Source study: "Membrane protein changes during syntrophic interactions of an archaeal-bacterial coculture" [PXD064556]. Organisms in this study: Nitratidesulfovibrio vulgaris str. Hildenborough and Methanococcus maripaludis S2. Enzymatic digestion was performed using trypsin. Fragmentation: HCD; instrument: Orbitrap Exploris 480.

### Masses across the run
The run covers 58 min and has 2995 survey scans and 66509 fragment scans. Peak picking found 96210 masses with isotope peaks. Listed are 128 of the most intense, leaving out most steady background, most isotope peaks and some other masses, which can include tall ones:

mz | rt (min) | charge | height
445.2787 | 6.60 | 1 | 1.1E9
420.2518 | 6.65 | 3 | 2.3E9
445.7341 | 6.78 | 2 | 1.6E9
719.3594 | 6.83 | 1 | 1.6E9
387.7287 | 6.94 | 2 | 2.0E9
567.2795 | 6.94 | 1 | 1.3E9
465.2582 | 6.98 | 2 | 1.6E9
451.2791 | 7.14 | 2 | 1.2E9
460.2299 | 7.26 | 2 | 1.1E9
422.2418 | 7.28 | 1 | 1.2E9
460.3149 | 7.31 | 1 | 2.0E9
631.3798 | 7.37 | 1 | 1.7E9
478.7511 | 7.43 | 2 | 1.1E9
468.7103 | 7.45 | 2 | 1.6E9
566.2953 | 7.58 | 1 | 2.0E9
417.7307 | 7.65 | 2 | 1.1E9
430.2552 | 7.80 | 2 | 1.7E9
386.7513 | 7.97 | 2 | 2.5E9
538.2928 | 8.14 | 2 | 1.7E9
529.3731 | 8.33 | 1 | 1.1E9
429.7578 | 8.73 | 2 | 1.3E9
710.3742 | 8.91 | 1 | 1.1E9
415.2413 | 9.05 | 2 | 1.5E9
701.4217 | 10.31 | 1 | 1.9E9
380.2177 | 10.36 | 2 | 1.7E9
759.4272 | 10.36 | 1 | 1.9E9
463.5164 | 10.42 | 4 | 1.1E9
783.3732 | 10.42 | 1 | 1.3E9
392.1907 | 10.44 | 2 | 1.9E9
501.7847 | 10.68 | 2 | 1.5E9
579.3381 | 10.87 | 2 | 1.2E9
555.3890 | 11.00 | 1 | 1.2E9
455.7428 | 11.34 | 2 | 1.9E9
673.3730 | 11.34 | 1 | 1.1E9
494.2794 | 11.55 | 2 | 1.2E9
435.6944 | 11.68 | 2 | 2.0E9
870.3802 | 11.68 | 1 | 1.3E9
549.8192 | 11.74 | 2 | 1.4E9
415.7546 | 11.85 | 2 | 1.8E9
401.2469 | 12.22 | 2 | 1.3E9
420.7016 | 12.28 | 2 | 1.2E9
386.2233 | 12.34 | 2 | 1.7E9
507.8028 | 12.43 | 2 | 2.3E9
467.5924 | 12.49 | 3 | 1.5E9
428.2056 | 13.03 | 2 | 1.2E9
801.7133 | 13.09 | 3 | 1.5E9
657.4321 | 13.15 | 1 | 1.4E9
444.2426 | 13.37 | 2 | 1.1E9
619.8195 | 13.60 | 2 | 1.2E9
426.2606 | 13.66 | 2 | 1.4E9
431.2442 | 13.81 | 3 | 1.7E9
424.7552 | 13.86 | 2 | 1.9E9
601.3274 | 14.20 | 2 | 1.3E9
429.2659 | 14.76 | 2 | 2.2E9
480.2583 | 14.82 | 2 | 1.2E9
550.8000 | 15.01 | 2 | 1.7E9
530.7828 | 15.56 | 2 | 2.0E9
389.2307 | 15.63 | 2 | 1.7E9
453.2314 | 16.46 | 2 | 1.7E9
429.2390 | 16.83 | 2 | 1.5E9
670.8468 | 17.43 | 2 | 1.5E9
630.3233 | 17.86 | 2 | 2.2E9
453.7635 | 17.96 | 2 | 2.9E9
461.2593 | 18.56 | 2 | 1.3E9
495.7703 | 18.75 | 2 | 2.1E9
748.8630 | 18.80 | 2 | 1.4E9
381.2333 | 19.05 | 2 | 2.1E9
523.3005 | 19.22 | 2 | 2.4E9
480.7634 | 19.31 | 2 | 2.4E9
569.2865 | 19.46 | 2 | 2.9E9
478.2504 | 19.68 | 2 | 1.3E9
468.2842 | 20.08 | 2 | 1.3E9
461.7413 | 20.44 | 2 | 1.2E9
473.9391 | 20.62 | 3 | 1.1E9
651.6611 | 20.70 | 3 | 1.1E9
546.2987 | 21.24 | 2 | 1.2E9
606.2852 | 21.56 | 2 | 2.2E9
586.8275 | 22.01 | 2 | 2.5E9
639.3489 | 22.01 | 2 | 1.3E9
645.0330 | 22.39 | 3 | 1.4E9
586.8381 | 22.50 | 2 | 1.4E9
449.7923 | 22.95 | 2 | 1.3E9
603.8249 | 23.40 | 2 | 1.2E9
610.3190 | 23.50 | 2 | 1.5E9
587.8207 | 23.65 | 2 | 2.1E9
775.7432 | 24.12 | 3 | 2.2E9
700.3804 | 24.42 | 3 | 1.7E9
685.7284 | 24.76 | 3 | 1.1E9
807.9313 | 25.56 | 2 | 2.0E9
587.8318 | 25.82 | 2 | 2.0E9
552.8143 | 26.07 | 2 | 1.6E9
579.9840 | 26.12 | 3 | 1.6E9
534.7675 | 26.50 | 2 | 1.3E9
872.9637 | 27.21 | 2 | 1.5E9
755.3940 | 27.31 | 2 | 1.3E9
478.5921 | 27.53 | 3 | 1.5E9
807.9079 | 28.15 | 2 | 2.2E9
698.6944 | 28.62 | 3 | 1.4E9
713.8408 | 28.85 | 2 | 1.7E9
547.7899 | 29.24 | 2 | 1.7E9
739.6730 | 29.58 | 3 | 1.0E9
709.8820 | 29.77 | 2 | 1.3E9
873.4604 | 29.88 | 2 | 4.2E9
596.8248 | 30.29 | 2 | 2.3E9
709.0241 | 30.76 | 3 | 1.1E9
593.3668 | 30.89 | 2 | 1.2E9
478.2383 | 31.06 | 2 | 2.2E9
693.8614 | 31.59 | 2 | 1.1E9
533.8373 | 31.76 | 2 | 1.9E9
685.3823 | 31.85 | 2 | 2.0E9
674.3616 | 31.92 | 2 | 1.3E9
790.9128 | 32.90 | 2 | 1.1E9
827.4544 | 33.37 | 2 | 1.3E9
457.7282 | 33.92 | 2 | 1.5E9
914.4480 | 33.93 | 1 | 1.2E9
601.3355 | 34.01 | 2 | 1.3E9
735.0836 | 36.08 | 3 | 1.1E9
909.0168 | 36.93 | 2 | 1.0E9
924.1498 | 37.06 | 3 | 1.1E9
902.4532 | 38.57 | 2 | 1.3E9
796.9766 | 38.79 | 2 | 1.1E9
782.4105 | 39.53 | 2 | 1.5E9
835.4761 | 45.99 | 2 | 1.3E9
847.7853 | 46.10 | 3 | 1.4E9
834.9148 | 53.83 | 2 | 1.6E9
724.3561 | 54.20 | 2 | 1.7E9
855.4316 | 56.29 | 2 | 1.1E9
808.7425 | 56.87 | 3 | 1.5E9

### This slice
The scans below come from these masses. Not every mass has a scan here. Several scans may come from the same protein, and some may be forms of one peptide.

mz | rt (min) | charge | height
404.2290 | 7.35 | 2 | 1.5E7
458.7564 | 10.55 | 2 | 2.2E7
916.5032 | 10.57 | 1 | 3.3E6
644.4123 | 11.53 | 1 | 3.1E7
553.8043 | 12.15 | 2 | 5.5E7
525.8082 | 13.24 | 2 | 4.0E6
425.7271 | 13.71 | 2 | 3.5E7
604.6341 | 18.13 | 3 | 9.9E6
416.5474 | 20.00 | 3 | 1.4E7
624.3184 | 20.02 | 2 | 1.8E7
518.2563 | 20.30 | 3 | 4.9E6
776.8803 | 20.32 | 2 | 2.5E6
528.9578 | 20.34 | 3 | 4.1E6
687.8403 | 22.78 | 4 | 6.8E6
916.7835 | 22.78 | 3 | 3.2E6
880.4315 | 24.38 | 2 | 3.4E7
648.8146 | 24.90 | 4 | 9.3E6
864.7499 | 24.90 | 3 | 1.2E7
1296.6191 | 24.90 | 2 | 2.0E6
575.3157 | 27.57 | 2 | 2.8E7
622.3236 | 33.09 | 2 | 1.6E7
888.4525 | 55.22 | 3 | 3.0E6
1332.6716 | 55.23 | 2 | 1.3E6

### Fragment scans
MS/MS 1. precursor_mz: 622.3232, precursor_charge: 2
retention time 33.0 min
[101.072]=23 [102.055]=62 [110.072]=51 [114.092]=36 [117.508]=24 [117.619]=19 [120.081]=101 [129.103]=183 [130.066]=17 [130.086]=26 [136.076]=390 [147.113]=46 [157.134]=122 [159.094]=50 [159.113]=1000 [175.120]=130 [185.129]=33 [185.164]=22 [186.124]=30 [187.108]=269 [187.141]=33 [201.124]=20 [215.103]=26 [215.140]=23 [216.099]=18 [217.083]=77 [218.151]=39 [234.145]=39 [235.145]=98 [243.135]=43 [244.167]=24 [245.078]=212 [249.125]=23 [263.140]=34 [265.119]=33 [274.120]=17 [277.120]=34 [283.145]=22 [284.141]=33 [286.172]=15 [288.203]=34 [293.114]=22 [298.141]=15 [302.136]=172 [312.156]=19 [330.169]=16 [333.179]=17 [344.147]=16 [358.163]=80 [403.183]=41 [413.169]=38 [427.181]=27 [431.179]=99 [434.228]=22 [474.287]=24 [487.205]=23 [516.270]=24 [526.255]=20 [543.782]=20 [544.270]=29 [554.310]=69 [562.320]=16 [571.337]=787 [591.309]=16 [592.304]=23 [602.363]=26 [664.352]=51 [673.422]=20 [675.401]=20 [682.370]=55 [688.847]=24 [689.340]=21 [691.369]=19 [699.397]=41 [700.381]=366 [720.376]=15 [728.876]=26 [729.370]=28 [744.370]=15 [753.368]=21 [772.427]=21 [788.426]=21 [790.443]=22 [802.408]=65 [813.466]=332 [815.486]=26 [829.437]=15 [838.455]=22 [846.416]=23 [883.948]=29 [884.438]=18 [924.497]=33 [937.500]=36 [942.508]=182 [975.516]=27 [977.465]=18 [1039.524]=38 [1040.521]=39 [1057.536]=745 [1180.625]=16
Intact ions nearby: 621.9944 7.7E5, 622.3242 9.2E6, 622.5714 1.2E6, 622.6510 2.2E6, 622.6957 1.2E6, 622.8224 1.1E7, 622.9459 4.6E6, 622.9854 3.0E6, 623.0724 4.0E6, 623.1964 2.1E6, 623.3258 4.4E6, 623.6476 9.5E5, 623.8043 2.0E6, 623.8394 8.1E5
Peak identities: 175.120 [y1], 288.203 [y2], 474.287 [y3], 571.337 [y4], 700.381 [y5], 813.466 [y6], 942.508 [y7], 1057.536 [y8], 187.108 [b2], 302.136 [b3], 431.179 [b4], 554.310 [y4-NH3], 682.370 [y5-H2O], 924.497 [y7-H2O], 1039.524 [y8-H2O], 413.169 [b4-H2O], 526.255 [b5-H2O], 159.113 [a2], 403.183 [a4], 215.103 [int VD], 215.140 [int EL-CO], 217.083 [int DE-CO], 243.135 [int EL], 245.078 [int DE], 284.141 [int PW], 344.147 [int VDE], 358.163 [int DEL], 487.205 [int DELE], 102.055 [imm E], 159.094 [imm W], 1040.521 [y8-H2O isotope]
Leading candidate: SVDELEPWIR
Est. probability: 0.99
Further peaks fit a co-eluting peptide: FILHYGDMTDASNLIR (3+), giving 602.363 [y5], 788.426 [y7], 846.416 [b7], 977.465 [b8]

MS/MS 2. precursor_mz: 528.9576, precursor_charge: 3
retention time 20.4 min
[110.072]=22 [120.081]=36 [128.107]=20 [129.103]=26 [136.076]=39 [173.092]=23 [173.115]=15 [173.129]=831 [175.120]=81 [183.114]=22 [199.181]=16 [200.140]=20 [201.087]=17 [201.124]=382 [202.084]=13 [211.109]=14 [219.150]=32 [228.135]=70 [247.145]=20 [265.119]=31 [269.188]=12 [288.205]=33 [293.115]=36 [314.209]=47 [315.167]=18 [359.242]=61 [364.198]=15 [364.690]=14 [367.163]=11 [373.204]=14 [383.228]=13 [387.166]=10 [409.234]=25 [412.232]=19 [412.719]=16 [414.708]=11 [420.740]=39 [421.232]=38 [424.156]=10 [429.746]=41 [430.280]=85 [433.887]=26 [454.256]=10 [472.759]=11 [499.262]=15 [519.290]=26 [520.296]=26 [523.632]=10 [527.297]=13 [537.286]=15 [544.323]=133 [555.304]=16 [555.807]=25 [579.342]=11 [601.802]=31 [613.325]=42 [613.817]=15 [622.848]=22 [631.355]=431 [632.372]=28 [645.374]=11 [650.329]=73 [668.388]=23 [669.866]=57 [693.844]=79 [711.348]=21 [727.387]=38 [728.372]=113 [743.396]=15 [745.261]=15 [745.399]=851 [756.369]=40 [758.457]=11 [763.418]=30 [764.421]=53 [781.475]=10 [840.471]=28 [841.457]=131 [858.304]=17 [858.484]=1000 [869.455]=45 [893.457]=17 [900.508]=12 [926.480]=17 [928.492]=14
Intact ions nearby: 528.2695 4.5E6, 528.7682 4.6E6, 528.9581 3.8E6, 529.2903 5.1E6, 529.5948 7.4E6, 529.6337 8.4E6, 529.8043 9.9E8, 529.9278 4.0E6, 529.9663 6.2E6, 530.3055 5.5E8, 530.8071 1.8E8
Peak identities: 175.120 [y1], 454.256 [y4], 926.480 [y8], 499.262 [y9 2+], 555.807 [y10 2+], 613.325 [y11 2+], 669.866 [y12 2+], 743.396 [y13 2+], 247.145 [b2], 219.150 [a2], 110.072 [imm H], 120.081 [imm F]
Leading candidate: VFLDLASQEKAHAR
Est. probability: 0.90
Further peaks fit a co-eluting peptide: SILNSNAALR (2+), giving 201.124 [b2], 288.205 [y2], 314.209 [b3], 359.242 [y3], 430.280 [y4], 544.323 [y5], 631.355 [y6], 745.399 [y7], 858.484 [y8]

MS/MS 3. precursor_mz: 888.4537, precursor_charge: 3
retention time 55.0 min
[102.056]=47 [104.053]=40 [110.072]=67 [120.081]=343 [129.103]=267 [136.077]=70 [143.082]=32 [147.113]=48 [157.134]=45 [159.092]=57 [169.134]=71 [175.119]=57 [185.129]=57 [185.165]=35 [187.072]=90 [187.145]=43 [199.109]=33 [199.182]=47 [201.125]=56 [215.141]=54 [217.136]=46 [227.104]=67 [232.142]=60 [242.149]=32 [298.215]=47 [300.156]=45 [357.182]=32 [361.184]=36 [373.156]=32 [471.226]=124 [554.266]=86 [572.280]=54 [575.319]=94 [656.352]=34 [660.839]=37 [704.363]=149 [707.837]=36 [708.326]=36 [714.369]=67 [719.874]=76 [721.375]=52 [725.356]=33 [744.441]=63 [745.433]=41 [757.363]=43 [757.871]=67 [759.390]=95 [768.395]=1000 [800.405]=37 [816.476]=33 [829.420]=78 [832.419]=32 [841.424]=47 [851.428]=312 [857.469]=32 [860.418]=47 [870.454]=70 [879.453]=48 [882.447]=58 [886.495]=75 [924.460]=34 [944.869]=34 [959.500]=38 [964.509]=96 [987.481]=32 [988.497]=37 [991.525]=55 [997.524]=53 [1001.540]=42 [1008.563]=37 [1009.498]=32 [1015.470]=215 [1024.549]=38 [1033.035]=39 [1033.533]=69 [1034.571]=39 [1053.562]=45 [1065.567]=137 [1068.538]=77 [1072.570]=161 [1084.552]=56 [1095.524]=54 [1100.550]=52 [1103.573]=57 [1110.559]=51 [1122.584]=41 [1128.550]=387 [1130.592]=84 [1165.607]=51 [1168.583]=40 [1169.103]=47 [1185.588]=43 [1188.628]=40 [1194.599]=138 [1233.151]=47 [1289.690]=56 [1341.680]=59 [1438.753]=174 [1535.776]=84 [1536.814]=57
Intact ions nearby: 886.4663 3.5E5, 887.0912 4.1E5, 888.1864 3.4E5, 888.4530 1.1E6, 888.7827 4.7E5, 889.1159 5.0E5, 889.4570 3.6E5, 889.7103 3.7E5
Peak identities: 175.119 [y1], 232.142 [y2], 361.184 [y3], 575.319 [y5], 704.363 [y6], 851.428 [y7], 964.509 [y8], 1065.567 [y9], 1194.599 [y10], 1341.680 [y11], 719.874 [y12 2+], 1535.776 [y13], 768.395 [y13 2+], 714.369 [b6], 1015.470 [b9], 1128.550 [b10], 1095.524 [b19 2+], 759.390 [y13-H2O 2+], 1100.550 [a10], 882.447 [p-H2O 3+], 143.082 [int AA], 187.072 [int AD], 187.145 [int TL-CO], 215.141 [int TL], 300.156 [int GEL], 471.226 [int PPFE], 102.056 [imm E], 120.081 [imm F], 159.092 [imm W]
Leading candidate: KWWAAADGELPPFETLFETLEGR
Est. probability: 0.99

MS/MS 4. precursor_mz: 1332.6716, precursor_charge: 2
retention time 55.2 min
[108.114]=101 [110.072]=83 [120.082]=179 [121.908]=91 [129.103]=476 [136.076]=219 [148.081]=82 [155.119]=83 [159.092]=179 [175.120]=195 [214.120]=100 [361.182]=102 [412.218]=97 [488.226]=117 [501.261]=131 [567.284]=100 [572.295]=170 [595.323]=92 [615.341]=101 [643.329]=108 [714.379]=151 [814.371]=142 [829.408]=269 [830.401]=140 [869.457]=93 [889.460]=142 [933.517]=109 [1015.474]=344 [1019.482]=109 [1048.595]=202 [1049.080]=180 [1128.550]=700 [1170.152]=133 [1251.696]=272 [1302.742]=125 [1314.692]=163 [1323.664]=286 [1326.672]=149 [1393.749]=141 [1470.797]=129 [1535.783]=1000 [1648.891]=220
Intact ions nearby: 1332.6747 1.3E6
Peak identities: 175.120 [y1], 361.182 [y3], 1535.783 [y13], 1648.891 [y14], 889.460 [y15 2+], 501.261 [b3], 572.295 [b4], 643.329 [b5], 714.379 [b6], 829.408 [b7], 1015.474 [b9], 1128.550 [b10], 615.341 [a5], 1323.664 [p-NH3 2+], 214.120 [int AAA], 120.082 [imm F], 159.092 [imm W]
Leading candidate: KWWAAADGELPPFETLFETLEGR selected as M+1
Est. probability: 0.90

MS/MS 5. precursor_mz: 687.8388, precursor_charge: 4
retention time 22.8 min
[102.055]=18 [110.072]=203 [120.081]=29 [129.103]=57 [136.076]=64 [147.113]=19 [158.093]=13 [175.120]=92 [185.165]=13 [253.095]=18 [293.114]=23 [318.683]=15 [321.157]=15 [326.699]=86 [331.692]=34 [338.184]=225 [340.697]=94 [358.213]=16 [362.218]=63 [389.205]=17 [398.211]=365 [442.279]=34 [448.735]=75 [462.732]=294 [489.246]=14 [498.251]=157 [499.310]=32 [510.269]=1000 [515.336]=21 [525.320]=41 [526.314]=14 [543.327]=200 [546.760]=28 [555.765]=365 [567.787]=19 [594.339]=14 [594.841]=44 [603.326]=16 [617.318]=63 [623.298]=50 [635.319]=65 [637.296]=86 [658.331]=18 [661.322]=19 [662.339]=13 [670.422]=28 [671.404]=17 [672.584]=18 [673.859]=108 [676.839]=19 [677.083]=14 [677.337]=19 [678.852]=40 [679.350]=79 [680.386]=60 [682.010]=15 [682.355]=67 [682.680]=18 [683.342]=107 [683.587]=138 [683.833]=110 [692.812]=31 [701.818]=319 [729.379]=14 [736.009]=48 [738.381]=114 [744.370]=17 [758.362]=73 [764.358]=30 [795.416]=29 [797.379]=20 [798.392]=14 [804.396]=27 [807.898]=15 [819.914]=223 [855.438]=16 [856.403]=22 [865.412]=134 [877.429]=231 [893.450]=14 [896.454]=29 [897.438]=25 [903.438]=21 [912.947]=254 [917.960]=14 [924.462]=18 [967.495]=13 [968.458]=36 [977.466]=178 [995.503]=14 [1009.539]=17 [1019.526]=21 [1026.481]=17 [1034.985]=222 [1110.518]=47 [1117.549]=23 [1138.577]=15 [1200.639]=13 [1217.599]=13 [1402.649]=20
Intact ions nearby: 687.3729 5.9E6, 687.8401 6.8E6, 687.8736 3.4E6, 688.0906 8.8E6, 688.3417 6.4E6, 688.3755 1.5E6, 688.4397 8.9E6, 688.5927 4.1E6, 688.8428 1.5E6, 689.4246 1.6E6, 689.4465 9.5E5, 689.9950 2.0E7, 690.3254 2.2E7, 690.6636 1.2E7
Peak identities: 175.120 [y1], 338.184 [y2], 635.319 [y5], 764.358 [y6], 1019.526 [y8], 510.269 [y8 2+], 567.787 [y9 2+], 617.318 [y10 2+], 673.859 [y11 2+], 738.381 [y12 2+], 819.914 [y13 2+], 877.429 [y14 2+], 912.947 [y15 2+], 977.466 [y16 2+], 1034.985 [y17 2+], 736.009 [y18 3+], 442.279 [b4], 543.327 [b5], 680.386 [b6], 340.697 [b6 2+], 795.416 [b7], 398.211 [b7 2+], 924.462 [b8], 462.732 [b8 2+], 995.503 [b9], 498.251 [b9 2+], 1110.518 [b10], 555.765 [b10 2+], 637.296 [b11 2+], 701.818 [b12 2+], 758.362 [b13 2+], 807.898 [b14 2+], 865.412 [b15 2+], 662.339 [b17 3+], 804.396 [b21 3+], 158.093 [y1-NH3], 321.157 [y2-NH3], 903.438 [y7-NH3], 729.379 [y12-H2O 2+], 968.458 [y16-H2O 2+], 525.320 [b5-H2O], 331.692 [b6-H2O 2+], 389.205 [b7-H2O 2+], 489.246 [b9-H2O 2+], 546.760 [b10-H2O 2+], 692.812 [b12-H2O 2+], 856.403 [b15-H2O 2+], 515.336 [a5], 967.495 [a9], 683.342 [p-H2O 4+], 683.587 [p-NH3 4+], 253.095 [int HD], 293.114 [int YE], 102.055 [imm E], 110.072 [imm H], 136.076 [imm Y], 683.833 [p-NH3 4+ isotope]
Leading candidate: RLTATHDEADYEIVDVREPAEYR
Est. probability: 0.99

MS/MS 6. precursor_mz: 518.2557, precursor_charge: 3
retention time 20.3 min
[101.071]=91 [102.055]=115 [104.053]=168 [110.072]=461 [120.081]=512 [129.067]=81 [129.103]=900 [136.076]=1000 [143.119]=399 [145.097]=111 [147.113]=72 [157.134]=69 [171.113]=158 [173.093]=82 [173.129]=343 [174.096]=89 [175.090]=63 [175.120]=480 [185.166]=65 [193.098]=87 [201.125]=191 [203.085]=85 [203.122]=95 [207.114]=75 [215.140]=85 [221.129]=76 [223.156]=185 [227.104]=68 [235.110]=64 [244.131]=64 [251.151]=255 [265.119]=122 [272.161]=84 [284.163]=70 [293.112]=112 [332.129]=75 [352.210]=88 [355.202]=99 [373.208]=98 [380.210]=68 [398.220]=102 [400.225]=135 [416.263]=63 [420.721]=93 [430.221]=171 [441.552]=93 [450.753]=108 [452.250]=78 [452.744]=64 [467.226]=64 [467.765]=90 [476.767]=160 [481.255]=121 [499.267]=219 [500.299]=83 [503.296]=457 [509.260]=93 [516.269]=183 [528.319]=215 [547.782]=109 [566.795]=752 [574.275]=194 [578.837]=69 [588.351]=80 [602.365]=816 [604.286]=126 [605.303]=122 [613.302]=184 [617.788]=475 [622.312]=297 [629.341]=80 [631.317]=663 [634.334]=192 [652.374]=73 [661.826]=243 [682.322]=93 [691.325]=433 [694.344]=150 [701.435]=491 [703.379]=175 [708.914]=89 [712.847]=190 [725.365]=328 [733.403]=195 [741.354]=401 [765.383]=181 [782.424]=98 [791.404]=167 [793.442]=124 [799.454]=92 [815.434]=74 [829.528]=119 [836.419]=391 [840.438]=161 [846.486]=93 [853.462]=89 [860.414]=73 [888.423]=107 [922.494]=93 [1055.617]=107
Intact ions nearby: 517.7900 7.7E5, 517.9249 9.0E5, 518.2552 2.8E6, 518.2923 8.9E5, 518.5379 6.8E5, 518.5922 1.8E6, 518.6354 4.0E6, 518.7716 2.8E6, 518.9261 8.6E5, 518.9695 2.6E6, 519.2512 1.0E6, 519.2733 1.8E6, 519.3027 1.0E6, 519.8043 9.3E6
Peak identities: 175.120 [y1], 799.454 [y6], 400.225 [y6 2+], 450.753 [y7 2+], 516.269 [y8 2+], 566.795 [y9 2+], 631.317 [y10 2+], 712.847 [y11 2+], 741.354 [y12 2+], 129.067 [b2], 782.424 [y6-NH3], 622.312 [y10-H2O 2+], 101.071 [a2], 102.055 [imm E], 104.053 [imm M], 136.076 [imm Y]
Leading candidate: AGYETMTPEELRR
Est. probability: 0.99
Further peaks fit a co-eluting peptide: HLFTPEKVVSIQR (3+), giving 251.151 [b2], 398.220 [b3], 416.263 [y3], 499.267 [b4], 503.296 [y4], 602.365 [y5], 701.435 [y6], 725.365 [b6], 829.528 [y7], 853.462 [b7]

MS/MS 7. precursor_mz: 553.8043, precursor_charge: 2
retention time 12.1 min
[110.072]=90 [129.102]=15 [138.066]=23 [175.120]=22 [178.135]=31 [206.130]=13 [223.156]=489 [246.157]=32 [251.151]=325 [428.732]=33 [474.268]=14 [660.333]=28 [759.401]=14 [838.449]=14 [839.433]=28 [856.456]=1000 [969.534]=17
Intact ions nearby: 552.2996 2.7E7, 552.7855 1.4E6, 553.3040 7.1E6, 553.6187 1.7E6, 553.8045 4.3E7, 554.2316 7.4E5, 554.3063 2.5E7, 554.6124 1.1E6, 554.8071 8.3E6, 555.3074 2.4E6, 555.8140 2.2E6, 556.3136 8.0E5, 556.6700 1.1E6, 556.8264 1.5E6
Peak identities: 175.120 [y1], 246.157 [y2], 474.268 [y4], 660.333 [y6], 759.401 [y7], 856.456 [y8], 428.732 [y8 2+], 969.534 [y9], 251.151 [b2], 838.449 [y8-H2O], 839.433 [y8-NH3], 223.156 [a2], 110.072 [imm H]
Leading candidate: HIPVGEVEAR
Est. probability: 0.99

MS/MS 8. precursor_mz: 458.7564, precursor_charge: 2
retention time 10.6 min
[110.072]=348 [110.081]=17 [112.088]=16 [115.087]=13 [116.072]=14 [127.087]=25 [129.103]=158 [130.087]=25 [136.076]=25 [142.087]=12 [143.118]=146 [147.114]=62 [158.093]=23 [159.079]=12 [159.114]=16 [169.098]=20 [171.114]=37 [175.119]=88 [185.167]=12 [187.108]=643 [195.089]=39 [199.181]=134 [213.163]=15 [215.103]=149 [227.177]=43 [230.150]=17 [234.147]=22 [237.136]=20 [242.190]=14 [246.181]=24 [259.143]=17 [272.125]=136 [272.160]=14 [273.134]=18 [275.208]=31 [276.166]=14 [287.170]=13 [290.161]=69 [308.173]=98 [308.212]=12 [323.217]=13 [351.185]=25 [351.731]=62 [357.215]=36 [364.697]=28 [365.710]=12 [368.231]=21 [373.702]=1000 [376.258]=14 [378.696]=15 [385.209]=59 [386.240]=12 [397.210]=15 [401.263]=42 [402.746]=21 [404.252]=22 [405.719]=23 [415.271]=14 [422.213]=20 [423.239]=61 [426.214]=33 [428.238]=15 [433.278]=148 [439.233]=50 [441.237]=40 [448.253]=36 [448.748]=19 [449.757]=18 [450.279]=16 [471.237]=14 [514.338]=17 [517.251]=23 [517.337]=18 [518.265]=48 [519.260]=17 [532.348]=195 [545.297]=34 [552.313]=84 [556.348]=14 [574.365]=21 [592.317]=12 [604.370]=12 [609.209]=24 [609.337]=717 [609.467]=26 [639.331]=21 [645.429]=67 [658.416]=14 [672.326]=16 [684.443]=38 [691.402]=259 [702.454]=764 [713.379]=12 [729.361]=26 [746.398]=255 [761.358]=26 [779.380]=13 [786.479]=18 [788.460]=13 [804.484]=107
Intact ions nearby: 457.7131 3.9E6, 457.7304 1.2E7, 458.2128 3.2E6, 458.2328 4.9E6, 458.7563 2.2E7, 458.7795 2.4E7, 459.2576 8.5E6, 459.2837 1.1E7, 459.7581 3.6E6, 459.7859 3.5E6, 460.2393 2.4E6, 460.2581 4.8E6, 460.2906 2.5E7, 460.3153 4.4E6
Peak identities: 175.119 [y1], 276.166 [y2], 439.233 [y3], 552.313 [y4], 609.337 [y5], 746.398 [y6], 373.702 [y6 2+], 423.239 [y7 2+], 171.114 [b2], 308.173 [b3], 158.093 [y1-NH3], 259.143 [y2-NH3], 592.317 [y5-NH3], 729.361 [y6-NH3], 364.697 [y6-H2O 2+], 290.161 [b3-H2O], 143.118 [a2], 449.757 [p-H2O 2+], 195.089 [int HG], 237.136 [int VH], 471.237 [int HGLY], 110.072 [imm H], 112.088 [imm R-NH3], 136.076 [imm Y]
Leading candidate: AVHGLYTR
Est. probability: 0.99
Further peaks fit a co-eluting peptide: DVGLVGTKK (2+), giving 147.114 [y1], 215.103 [b2], 272.125 [b3], 275.208 [y2], 376.258 [y3], 385.209 [b4], 433.278 [y4], 532.348 [y5], 645.429 [y6], 702.454 [y7]

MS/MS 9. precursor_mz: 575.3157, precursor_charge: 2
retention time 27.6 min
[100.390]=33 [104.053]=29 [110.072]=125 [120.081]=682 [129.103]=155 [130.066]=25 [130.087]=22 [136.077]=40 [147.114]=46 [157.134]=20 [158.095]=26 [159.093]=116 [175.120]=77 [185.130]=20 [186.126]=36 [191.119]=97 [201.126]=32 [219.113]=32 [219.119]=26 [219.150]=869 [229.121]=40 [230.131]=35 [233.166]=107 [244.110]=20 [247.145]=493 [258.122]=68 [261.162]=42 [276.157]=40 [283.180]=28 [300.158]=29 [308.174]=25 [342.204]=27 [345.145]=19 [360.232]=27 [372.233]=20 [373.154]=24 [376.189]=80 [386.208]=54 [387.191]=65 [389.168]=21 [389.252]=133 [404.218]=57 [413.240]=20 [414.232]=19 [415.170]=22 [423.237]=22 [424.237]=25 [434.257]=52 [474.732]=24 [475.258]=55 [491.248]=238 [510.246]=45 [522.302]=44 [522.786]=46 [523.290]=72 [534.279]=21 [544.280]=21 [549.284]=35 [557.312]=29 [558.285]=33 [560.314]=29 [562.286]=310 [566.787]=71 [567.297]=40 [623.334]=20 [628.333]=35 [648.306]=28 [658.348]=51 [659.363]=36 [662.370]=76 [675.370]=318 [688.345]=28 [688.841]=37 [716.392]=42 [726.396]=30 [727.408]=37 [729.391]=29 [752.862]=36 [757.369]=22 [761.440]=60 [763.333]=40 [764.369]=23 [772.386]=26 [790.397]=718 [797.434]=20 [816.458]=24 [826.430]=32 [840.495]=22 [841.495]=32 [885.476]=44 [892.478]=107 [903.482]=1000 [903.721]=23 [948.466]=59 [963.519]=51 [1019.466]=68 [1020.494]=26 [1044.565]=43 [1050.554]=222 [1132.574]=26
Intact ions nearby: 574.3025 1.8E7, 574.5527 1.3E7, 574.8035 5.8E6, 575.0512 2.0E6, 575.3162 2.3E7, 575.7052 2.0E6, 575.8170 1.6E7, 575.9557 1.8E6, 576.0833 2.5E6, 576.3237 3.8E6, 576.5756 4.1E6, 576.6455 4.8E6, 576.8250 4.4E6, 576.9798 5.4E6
Peak identities: 147.114 [y1], 276.157 [y2], 404.218 [y3], 491.248 [y4], 562.286 [y5], 675.370 [y6], 790.397 [y7], 903.482 [y8], 1050.554 [y9], 247.145 [b2], 360.232 [b3], 475.258 [b4], 129.103 [y1-H2O], 130.087 [y1-NH3], 386.208 [y3-H2O], 387.191 [y3-NH3], 544.280 [y5-H2O], 658.348 [y6-NH3], 772.386 [y7-H2O], 885.476 [y8-H2O], 219.150 [a2], 157.134 [int LA-CO], 185.130 [int LA], 201.126 [int LD-CO], 229.121 [int LD], 233.166 [int FL-CO], 261.162 [int FL], 300.158 [int DLA], 342.204 [int LDL], 345.145 [int SQE], 376.189 [int FLD], 413.240 [int LDLA], 120.081 [imm F]
Leading candidate: VFLDLASQEK
Est. probability: 0.99

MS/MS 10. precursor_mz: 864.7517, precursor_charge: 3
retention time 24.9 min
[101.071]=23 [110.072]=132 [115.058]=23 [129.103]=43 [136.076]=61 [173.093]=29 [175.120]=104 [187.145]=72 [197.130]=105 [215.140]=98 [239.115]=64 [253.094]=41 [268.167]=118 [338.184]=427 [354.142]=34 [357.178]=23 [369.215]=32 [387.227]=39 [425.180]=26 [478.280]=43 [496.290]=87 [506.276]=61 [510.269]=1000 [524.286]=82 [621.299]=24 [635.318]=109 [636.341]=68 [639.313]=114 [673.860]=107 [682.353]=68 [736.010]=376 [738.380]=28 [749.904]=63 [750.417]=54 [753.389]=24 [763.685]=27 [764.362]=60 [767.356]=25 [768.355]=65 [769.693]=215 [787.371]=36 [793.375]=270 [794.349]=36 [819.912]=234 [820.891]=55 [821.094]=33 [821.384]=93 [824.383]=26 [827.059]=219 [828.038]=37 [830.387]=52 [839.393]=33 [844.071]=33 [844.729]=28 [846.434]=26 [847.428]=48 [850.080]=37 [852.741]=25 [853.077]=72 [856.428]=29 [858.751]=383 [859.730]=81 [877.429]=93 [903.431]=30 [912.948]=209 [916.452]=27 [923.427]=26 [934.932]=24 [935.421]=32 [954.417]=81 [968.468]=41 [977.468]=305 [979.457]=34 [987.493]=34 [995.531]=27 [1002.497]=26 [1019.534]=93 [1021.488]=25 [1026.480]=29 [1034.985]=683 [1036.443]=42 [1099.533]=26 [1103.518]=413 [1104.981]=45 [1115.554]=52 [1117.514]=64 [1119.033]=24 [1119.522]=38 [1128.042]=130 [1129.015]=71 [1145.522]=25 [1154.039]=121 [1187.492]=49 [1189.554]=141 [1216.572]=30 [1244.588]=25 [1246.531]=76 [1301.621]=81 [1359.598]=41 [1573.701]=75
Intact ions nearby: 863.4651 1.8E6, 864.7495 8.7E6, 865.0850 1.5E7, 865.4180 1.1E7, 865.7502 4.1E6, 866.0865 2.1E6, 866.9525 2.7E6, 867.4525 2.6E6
Compared with scan 5, the neutral mass is about 156.09 Da lighter. Recurring here: scan 5's y8 2+, y11 2+, y12 2+, y13 2+, y14 2+, y15 2+, y16 2+ and y17 2+. Moved by the same mass: that scan's b5 to 387.227 (b4 here), b6 to 524.286 (b5 here), b7 to 639.313 (b6 here), b8 to 768.355 (b7 here), b9 to 839.393 (b8 here).
Peak identities: 175.120 [y1], 338.184 [y2], 635.318 [y5], 764.362 [y6], 1019.534 [y8], 510.269 [y8 2+], 673.860 [y11 2+], 738.380 [y12 2+], 819.912 [y13 2+], 877.429 [y14 2+], 912.948 [y15 2+], 977.468 [y16 2+], 1034.985 [y17 2+], 1103.518 [y18 2+], 1154.039 [y19 2+], 769.693 [y19 3+], 1189.554 [y20 2+], 793.375 [y20 3+], 827.059 [y21 3+], 215.140 [b2], 387.227 [b4], 524.286 [b5], 639.313 [b6], 768.355 [b7], 839.393 [b8], 954.417 [b9], 1246.531 [b11], 1359.598 [b12], 1573.701 [b14], 979.457 [b17 2+], 1128.042 [b20 2+], 903.431 [y7-NH3], 1002.497 [y8-NH3], 968.468 [y16-H2O 2+], 1145.522 [y19-NH3 2+], 197.130 [b2-H2O], 268.167 [b3-H2O], 369.215 [b4-H2O], 506.276 [b5-H2O], 621.299 [b6-H2O], 821.384 [b8-H2O], 1119.033 [b20-H2O 2+], 1119.522 [b20-NH3 2+], 187.145 [a2], 496.290 [a5], 858.751 [p-H2O 3+], 173.093 [int TA], 239.115 [int TH], 253.094 [int HD], 354.142 [int THD], 425.180 [int ATHD], 110.072 [imm H], 136.076 [imm Y]
Leading candidate: LTATHDEADYEIVDVREPAEYR
Est. probability: 0.99

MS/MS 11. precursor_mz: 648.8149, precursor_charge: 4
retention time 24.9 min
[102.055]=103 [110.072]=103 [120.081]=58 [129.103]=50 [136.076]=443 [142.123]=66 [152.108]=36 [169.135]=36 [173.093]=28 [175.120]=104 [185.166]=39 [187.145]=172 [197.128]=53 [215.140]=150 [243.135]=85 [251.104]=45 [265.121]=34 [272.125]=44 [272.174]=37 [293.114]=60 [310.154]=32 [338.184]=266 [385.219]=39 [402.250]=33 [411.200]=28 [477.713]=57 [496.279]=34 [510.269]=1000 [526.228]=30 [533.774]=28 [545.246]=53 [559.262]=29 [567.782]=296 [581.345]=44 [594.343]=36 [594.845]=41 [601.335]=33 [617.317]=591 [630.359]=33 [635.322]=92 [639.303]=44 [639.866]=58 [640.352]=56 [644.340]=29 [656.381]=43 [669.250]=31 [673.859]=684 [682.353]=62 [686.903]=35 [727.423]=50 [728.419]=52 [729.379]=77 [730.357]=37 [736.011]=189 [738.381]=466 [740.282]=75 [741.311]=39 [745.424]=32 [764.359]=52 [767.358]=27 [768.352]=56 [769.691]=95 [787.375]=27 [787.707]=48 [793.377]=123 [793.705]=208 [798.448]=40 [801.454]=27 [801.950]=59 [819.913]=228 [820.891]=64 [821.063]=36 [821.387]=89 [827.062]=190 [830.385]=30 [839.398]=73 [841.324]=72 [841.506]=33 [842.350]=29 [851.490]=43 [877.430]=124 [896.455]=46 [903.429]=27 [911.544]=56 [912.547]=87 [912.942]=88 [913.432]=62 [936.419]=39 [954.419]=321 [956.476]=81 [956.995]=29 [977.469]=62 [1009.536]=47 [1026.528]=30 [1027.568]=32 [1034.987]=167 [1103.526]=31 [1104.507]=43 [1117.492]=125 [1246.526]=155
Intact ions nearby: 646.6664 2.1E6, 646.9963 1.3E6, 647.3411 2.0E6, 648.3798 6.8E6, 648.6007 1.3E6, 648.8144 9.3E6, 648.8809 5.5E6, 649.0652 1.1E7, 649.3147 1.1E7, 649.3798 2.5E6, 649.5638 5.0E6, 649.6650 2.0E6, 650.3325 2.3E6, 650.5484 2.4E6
Same neutral mass as scan 10, at another charge and at about the same time. Recurring here: scan 10's y13 2+, y14 2+, y15 2+, y16 2+, y17 2+, y19 3+, y20 3+ and y21 3+.
Peak identities: 175.120 [y1], 338.184 [y2], 635.322 [y5], 764.359 [y6], 510.269 [y8 2+], 567.782 [y9 2+], 617.317 [y10 2+], 673.859 [y11 2+], 738.381 [y12 2+], 819.913 [y13 2+], 877.430 [y14 2+], 912.942 [y15 2+], 977.469 [y16 2+], 1034.987 [y17 2+], 736.011 [y18 3+], 769.691 [y19 3+], 793.377 [y20 3+], 827.062 [y21 3+], 215.140 [b2], 768.352 [b7], 839.398 [b8], 954.419 [b9], 477.713 [b9 2+], 1117.492 [b10], 1246.526 [b11], 903.429 [y7-NH3], 729.379 [y12-H2O 2+], 197.128 [b2-H2O], 821.387 [b8-H2O], 936.419 [b9-H2O], 187.145 [a2], 173.093 [int TA], 243.135 [int EI], 265.121 [int YE-CO], 293.114 [int YE], 310.154 [int ATH], 385.219 [int VRE], 411.200 [int TATH], 102.055 [imm E], 110.072 [imm H], 136.076 [imm Y], 793.705 [y20 3+ isotope]
Leading candidate: LTATHDEADYEIVDVREPAEYR
Est. probability: 0.99

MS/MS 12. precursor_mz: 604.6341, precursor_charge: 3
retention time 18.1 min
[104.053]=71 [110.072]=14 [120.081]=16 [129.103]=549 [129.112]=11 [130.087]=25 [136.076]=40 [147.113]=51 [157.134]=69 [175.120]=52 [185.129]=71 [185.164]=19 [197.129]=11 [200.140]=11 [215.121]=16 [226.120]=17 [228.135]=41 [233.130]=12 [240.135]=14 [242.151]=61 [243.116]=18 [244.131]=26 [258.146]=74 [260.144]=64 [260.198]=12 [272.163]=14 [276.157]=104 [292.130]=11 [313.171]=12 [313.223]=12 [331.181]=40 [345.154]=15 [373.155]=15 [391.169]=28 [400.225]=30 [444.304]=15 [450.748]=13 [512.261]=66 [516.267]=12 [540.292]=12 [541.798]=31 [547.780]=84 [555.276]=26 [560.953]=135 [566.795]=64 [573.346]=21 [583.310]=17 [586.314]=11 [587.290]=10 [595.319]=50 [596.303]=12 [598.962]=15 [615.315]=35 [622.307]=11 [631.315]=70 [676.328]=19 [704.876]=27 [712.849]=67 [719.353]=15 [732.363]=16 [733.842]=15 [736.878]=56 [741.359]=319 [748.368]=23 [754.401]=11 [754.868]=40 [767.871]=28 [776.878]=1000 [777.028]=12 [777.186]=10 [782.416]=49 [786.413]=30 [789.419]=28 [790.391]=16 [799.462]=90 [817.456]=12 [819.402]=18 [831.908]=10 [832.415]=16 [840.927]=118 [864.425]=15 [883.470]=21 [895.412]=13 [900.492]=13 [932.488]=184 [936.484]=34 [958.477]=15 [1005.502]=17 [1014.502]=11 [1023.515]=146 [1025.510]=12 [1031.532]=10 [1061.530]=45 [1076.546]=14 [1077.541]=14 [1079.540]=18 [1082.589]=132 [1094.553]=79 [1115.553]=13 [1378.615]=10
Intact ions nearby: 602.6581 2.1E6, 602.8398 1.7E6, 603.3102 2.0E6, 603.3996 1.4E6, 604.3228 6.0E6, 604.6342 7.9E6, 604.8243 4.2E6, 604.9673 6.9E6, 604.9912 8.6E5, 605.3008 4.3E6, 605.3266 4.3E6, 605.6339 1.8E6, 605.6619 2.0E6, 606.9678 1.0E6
Compared with scan 6, this peptide measures about 259.14 Da heavier. The peaks in common include that scan's y1, y6 2+, y7 2+, y8 2+, y9 2+, y10 2+, y11 2+ and y12 2+.
Peak identities: 175.120 [y1], 444.304 [y3], 573.346 [y4], 400.225 [y6 2+], 900.492 [y7], 450.748 [y7 2+], 1031.532 [y8], 516.267 [y8 2+], 566.795 [y9 2+], 631.315 [y10 2+], 712.849 [y11 2+], 741.359 [y12 2+], 776.878 [y13 2+], 840.927 [y14 2+], 560.953 [y14 3+], 260.144 [b2], 331.181 [b3], 782.416 [y6-NH3], 883.470 [y7-NH3], 1014.502 [y8-NH3], 1115.553 [y9-NH3], 622.307 [y10-H2O 2+], 767.871 [y13-H2O 2+], 832.415 [y14-NH3 2+], 243.116 [b2-NH3], 313.171 [b3-H2O], 598.962 [p-NH3 3+], 200.140 [int KA], 292.130 [int AGY], 104.053 [imm M], 136.076 [imm Y]
Leading candidate: MKAGYETMTPEELRR
Est. probability: 0.99
Further peaks fit a co-eluting peptide: IASFLREDEK (2+), giving 147.113 [y1], 185.129 [b2], 272.163 [b3], 276.157 [y2], 676.328 [y5], 817.456 [b7], 932.488 [b8], 936.484 [y7], 1023.515 [y8], 1061.530 [b9], 1094.553 [y9]

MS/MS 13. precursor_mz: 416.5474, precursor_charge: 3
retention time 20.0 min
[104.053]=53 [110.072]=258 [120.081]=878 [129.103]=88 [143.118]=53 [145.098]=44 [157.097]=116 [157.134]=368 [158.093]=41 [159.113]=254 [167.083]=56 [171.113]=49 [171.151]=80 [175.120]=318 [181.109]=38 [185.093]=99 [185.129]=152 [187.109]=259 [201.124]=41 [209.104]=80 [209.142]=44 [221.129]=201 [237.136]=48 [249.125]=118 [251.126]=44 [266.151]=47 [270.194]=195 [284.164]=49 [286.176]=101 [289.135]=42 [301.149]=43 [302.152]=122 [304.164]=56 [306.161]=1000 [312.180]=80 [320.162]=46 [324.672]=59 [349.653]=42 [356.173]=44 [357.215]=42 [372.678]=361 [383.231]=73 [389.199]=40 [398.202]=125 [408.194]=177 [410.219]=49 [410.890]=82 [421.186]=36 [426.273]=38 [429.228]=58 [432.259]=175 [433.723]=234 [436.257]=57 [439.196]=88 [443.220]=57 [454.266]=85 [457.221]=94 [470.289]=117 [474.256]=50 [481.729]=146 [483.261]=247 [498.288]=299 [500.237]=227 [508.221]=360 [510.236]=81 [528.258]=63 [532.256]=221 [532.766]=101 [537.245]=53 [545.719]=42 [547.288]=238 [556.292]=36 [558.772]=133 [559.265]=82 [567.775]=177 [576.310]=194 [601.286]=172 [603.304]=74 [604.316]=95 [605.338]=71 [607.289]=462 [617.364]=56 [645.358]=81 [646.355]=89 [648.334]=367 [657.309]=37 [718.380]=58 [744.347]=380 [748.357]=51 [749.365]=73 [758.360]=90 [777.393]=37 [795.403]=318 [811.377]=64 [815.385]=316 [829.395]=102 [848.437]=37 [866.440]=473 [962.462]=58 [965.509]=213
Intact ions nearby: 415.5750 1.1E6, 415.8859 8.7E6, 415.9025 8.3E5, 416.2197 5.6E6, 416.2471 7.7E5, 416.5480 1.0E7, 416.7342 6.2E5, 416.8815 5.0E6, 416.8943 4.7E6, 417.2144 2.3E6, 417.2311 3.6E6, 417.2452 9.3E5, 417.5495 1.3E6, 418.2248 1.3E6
Peak identities: 175.120 [y1], 306.161 [y2], 421.186 [y3], 508.221 [y4], 607.289 [y5], 744.347 [y6], 372.678 [y6 2+], 815.385 [y7], 408.194 [y7 2+], 962.462 [y8], 481.729 [y8 2+], 532.256 [y9 2+], 567.775 [y10 2+], 185.129 [b2], 286.176 [b3], 158.093 [y1-NH3], 289.135 [y2-NH3], 558.772 [y10-H2O 2+], 559.265 [y10-NH3 2+], 528.258 [b10-H2O 2+], 157.134 [a2], 159.113 [int VS-CO], 181.109 [int AH-CO], 187.109 [int VS], 209.104 [int AH], 209.142 [int HV-CO], 221.129 [int TF-CO], 237.136 [int HV], 249.125 [int TF], 302.152 [int ATF-H2O], 320.162 [int ATF], 356.173 [int FAH], 439.196 [int HVSD], 457.221 [int TFAH], 104.053 [imm M], 110.072 [imm H], 120.081 [imm F]
Leading candidate: LATFAHVSDMR
Est. probability: 0.99
Further peaks fit a co-eluting peptide: RLPMFTGMHR (3+), giving 270.194 [b2], 312.180 [y2], 443.220 [y3], 498.288 [b4], 601.286 [y5], 645.358 [b5], 748.357 [y6]

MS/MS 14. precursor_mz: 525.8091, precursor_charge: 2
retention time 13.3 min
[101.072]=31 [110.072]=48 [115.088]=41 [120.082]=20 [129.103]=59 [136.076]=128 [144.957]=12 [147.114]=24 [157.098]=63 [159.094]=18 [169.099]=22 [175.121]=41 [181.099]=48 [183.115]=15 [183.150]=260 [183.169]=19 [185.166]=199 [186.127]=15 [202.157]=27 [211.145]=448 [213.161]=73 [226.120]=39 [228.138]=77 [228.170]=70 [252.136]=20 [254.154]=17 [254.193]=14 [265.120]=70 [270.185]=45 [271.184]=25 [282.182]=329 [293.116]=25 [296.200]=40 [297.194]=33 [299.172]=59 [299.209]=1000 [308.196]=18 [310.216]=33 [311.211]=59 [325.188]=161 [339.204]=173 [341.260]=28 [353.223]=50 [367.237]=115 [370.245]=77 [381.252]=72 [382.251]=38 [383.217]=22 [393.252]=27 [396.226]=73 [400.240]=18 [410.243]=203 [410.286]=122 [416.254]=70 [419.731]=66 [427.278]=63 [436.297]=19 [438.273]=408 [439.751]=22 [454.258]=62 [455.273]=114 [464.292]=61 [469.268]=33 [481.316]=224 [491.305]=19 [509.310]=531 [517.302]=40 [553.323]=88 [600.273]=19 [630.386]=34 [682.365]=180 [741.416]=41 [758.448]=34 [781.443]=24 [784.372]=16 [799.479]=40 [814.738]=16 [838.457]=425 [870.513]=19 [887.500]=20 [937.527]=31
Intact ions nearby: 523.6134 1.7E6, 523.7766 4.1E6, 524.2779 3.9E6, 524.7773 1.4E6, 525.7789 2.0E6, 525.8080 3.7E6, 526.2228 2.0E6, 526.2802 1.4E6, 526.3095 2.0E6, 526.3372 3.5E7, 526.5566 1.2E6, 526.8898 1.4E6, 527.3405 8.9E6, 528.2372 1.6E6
Peak identities: 175.121 [y1], 383.217 [y3], 454.258 [y4], 553.323 [y5], 682.365 [y6], 781.443 [y7], 838.457 [y8], 419.731 [y8 2+], 937.527 [y9], 469.268 [y9 2+], 213.161 [b2], 270.185 [b3], 185.166 [a2], 517.302 [p-NH3 2+], 110.072 [imm H]
Leading candidate: LVGVEVAHAR
Est. probability: 0.99

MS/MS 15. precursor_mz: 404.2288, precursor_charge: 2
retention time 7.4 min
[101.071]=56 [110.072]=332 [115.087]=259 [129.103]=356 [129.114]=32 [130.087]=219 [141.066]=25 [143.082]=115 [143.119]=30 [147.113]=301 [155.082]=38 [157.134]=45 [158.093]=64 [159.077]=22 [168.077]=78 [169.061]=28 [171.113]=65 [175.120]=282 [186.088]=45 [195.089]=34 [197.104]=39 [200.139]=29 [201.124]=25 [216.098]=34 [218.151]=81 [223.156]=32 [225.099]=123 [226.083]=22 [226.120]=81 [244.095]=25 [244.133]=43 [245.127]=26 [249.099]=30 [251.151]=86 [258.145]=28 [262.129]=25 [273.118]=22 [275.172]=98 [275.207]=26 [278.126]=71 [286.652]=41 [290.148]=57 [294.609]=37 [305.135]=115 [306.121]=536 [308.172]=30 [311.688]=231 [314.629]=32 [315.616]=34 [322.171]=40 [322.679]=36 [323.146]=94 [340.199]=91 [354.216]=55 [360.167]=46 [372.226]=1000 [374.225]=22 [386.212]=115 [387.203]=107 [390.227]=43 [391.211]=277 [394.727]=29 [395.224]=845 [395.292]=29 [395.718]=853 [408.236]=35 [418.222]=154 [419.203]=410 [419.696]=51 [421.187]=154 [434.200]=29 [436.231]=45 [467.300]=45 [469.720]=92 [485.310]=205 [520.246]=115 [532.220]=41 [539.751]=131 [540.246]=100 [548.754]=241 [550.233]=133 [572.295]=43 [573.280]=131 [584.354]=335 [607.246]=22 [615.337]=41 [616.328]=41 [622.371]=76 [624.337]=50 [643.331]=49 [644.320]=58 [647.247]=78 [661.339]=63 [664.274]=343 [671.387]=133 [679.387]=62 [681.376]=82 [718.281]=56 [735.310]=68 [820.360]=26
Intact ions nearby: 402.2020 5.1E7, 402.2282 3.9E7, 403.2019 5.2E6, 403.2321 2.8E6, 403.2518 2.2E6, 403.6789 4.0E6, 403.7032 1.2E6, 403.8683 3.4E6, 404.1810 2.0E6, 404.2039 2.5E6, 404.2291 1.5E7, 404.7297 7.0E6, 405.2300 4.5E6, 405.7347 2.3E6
Peak identities: 147.113 [y1], 218.151 [y2], 275.172 [y3], 372.226 [y4], 485.310 [y5], 622.371 [y6], 311.688 [y6 2+], 679.387 [y7], 340.199 [y7 2+], 186.088 [b2], 323.146 [b3], 436.231 [b4], 661.339 [b7], 129.103 [y1-H2O], 130.087 [y1-NH3], 200.139 [y2-H2O], 201.124 [y2-NH3], 258.145 [y3-NH3], 354.216 [y4-H2O], 168.077 [b2-H2O], 169.061 [b2-NH3], 305.135 [b3-H2O], 306.121 [b3-NH3], 418.222 [b4-H2O], 419.203 [b4-NH3], 572.295 [b6-H2O], 573.280 [b6-NH3], 286.652 [b6-H2O 2+], 643.331 [b7-H2O], 644.320 [b7-NH3], 322.171 [b7-H2O 2+], 101.071 [a1], 158.093 [a2], 408.236 [a4], 395.224 [p-H2O 2+], 395.718 [p-NH3 2+], 155.082 [int PG], 195.089 [int GH], 223.156 [int HL-CO], 226.120 [int PGA], 251.151 [int HL], 308.172 [int GHL], 110.072 [imm H]
Leading candidate: QGHLPGAK
Est. probability: 0.99

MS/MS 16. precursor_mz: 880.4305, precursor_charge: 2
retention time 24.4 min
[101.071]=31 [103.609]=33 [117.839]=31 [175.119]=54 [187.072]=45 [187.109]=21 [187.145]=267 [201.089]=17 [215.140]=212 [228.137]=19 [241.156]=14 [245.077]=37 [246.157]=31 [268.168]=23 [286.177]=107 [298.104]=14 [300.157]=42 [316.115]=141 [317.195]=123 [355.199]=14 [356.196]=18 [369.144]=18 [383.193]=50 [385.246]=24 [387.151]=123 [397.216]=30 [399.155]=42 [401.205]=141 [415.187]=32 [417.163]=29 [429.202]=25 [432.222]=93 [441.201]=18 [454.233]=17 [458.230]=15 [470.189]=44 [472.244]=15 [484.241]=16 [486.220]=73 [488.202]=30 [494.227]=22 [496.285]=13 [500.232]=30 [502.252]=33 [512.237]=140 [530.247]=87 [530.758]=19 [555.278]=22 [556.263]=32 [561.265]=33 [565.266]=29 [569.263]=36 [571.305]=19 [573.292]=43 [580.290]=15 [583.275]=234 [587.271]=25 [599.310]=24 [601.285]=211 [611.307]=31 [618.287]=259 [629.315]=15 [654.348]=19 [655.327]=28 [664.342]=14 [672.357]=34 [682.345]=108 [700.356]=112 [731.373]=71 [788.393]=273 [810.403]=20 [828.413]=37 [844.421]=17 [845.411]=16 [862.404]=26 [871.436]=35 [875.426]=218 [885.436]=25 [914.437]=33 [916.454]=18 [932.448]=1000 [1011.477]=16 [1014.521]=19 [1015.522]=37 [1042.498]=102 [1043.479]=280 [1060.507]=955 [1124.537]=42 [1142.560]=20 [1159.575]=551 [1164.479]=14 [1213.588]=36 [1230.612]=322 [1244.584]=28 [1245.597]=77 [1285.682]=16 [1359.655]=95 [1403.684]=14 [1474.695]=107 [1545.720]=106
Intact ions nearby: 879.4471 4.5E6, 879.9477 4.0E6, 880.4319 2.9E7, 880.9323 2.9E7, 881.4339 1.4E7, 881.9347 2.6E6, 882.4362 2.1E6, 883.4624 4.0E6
Peak identities: 175.119 [y1], 246.157 [y2], 317.195 [y3], 432.222 [y4], 561.265 [y5], 618.287 [y6], 731.373 [y7], 788.393 [y8], 875.426 [y9], 932.448 [y10], 1060.507 [y11], 530.758 [y11 2+], 1159.575 [y12], 580.290 [y12 2+], 1230.612 [y13], 1359.655 [y14], 1474.695 [y15], 1545.720 [y16], 215.140 [b2], 286.177 [b3], 401.205 [b4], 530.247 [b5], 601.285 [b6], 700.356 [b7], 828.413 [b8], 885.436 [b9], 914.437 [y10-H2O], 1042.498 [y11-H2O], 1043.479 [y11-NH3], 1213.588 [y13-NH3], 268.168 [b3-H2O], 383.193 [b4-H2O], 512.237 [b5-H2O], 583.275 [b6-H2O], 682.345 [b7-H2O], 810.403 [b8-H2O], 1011.477 [b11-H2O], 187.145 [a2], 502.252 [a5], 573.292 [a6], 672.357 [a7], 187.072 [int AD], 201.089 [int EA], 228.137 [int VQ], 245.077 [int DE], 298.104 [int ADE-H2O], 300.157 [int LAD], 316.115 [int ADE], 356.196 [int AVQG], 387.151 [int ADEA], 415.187 [int DEAV], 429.202 [int LADE], 101.071 [imm Q]
Leading candidate: TLADEAVQGSGLGEDAAR
Est. probability: 0.99

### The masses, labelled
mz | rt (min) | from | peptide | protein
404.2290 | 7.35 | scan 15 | QGHLPGAK | Rhodanese-like domain protein (Q726R9)
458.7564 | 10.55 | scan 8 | AVHGLYTR | Rhodanese-like domain protein (Q726R9)
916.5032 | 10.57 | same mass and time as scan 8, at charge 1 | AVHGLYTR | Rhodanese-like domain protein (Q726R9)
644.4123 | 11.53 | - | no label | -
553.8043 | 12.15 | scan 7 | HIPVGEVEAR | Rhodanese-like domain protein (Q726R9)
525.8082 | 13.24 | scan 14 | LVGVEVAHAR | Rhodanese-like domain protein (Q726R9)
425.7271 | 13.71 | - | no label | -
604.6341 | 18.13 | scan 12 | MKAGYETMTPEELRR | Rhodanese-like domain protein (Q726R9)
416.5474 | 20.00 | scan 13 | LATFAHVSDMR | Rhodanese-like domain protein (Q726R9)
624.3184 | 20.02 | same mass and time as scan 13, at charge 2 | LATFAHVSDMR | Rhodanese-like domain protein (Q726R9)
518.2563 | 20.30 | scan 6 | AGYETMTPEELRR | Rhodanese-like domain protein (Q726R9)
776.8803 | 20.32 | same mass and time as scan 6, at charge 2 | AGYETMTPEELRR | Rhodanese-like domain protein (Q726R9)
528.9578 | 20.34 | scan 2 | VFLDLASQEKAHAR | Rhodanese-like domain protein (Q726R9)
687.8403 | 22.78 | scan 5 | RLTATHDEADYEIVDVREPAEYR | Rhodanese-like domain protein (Q726R9)
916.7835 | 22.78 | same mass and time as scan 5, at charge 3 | RLTATHDEADYEIVDVREPAEYR | Rhodanese-like domain protein (Q726R9)
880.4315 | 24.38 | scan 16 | TLADEAVQGSGLGEDAAR | Rhodanese-like domain protein (Q726R9)
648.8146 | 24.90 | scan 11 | LTATHDEADYEIVDVREPAEYR | Rhodanese-like domain protein (Q726R9)
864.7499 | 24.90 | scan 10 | LTATHDEADYEIVDVREPAEYR | Rhodanese-like domain protein (Q726R9)
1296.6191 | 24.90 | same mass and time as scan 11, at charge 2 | LTATHDEADYEIVDVREPAEYR | Rhodanese-like domain protein (Q726R9)
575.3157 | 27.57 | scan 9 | VFLDLASQEK | Rhodanese-like domain protein (Q726R9)
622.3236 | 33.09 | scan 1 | SVDELEPWIR | Rhodanese-like domain protein (Q726R9)
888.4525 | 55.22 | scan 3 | KWWAAADGELPPFETLFETLEGR | Rhodanese-like domain protein (Q726R9)
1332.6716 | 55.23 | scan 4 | KWWAAADGELPPFETLFETLEGR selected as M+1 | Rhodanese-like domain protein (Q726R9)

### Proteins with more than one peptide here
- Scans 1, 2, 3, 4, 5, 6, 7, 8, 9, 10, 11, 12, 13, 14, 15 and 16: 14 peptides of Rhodanese-like domain protein (DVU_3037, Q726R9, Nitratidesulfovibrio vulgaris). These scans cover residues 1-55, 113-123, 135-142, 159-168, 176-198, 205-214 and 241-272 of its 290 residues.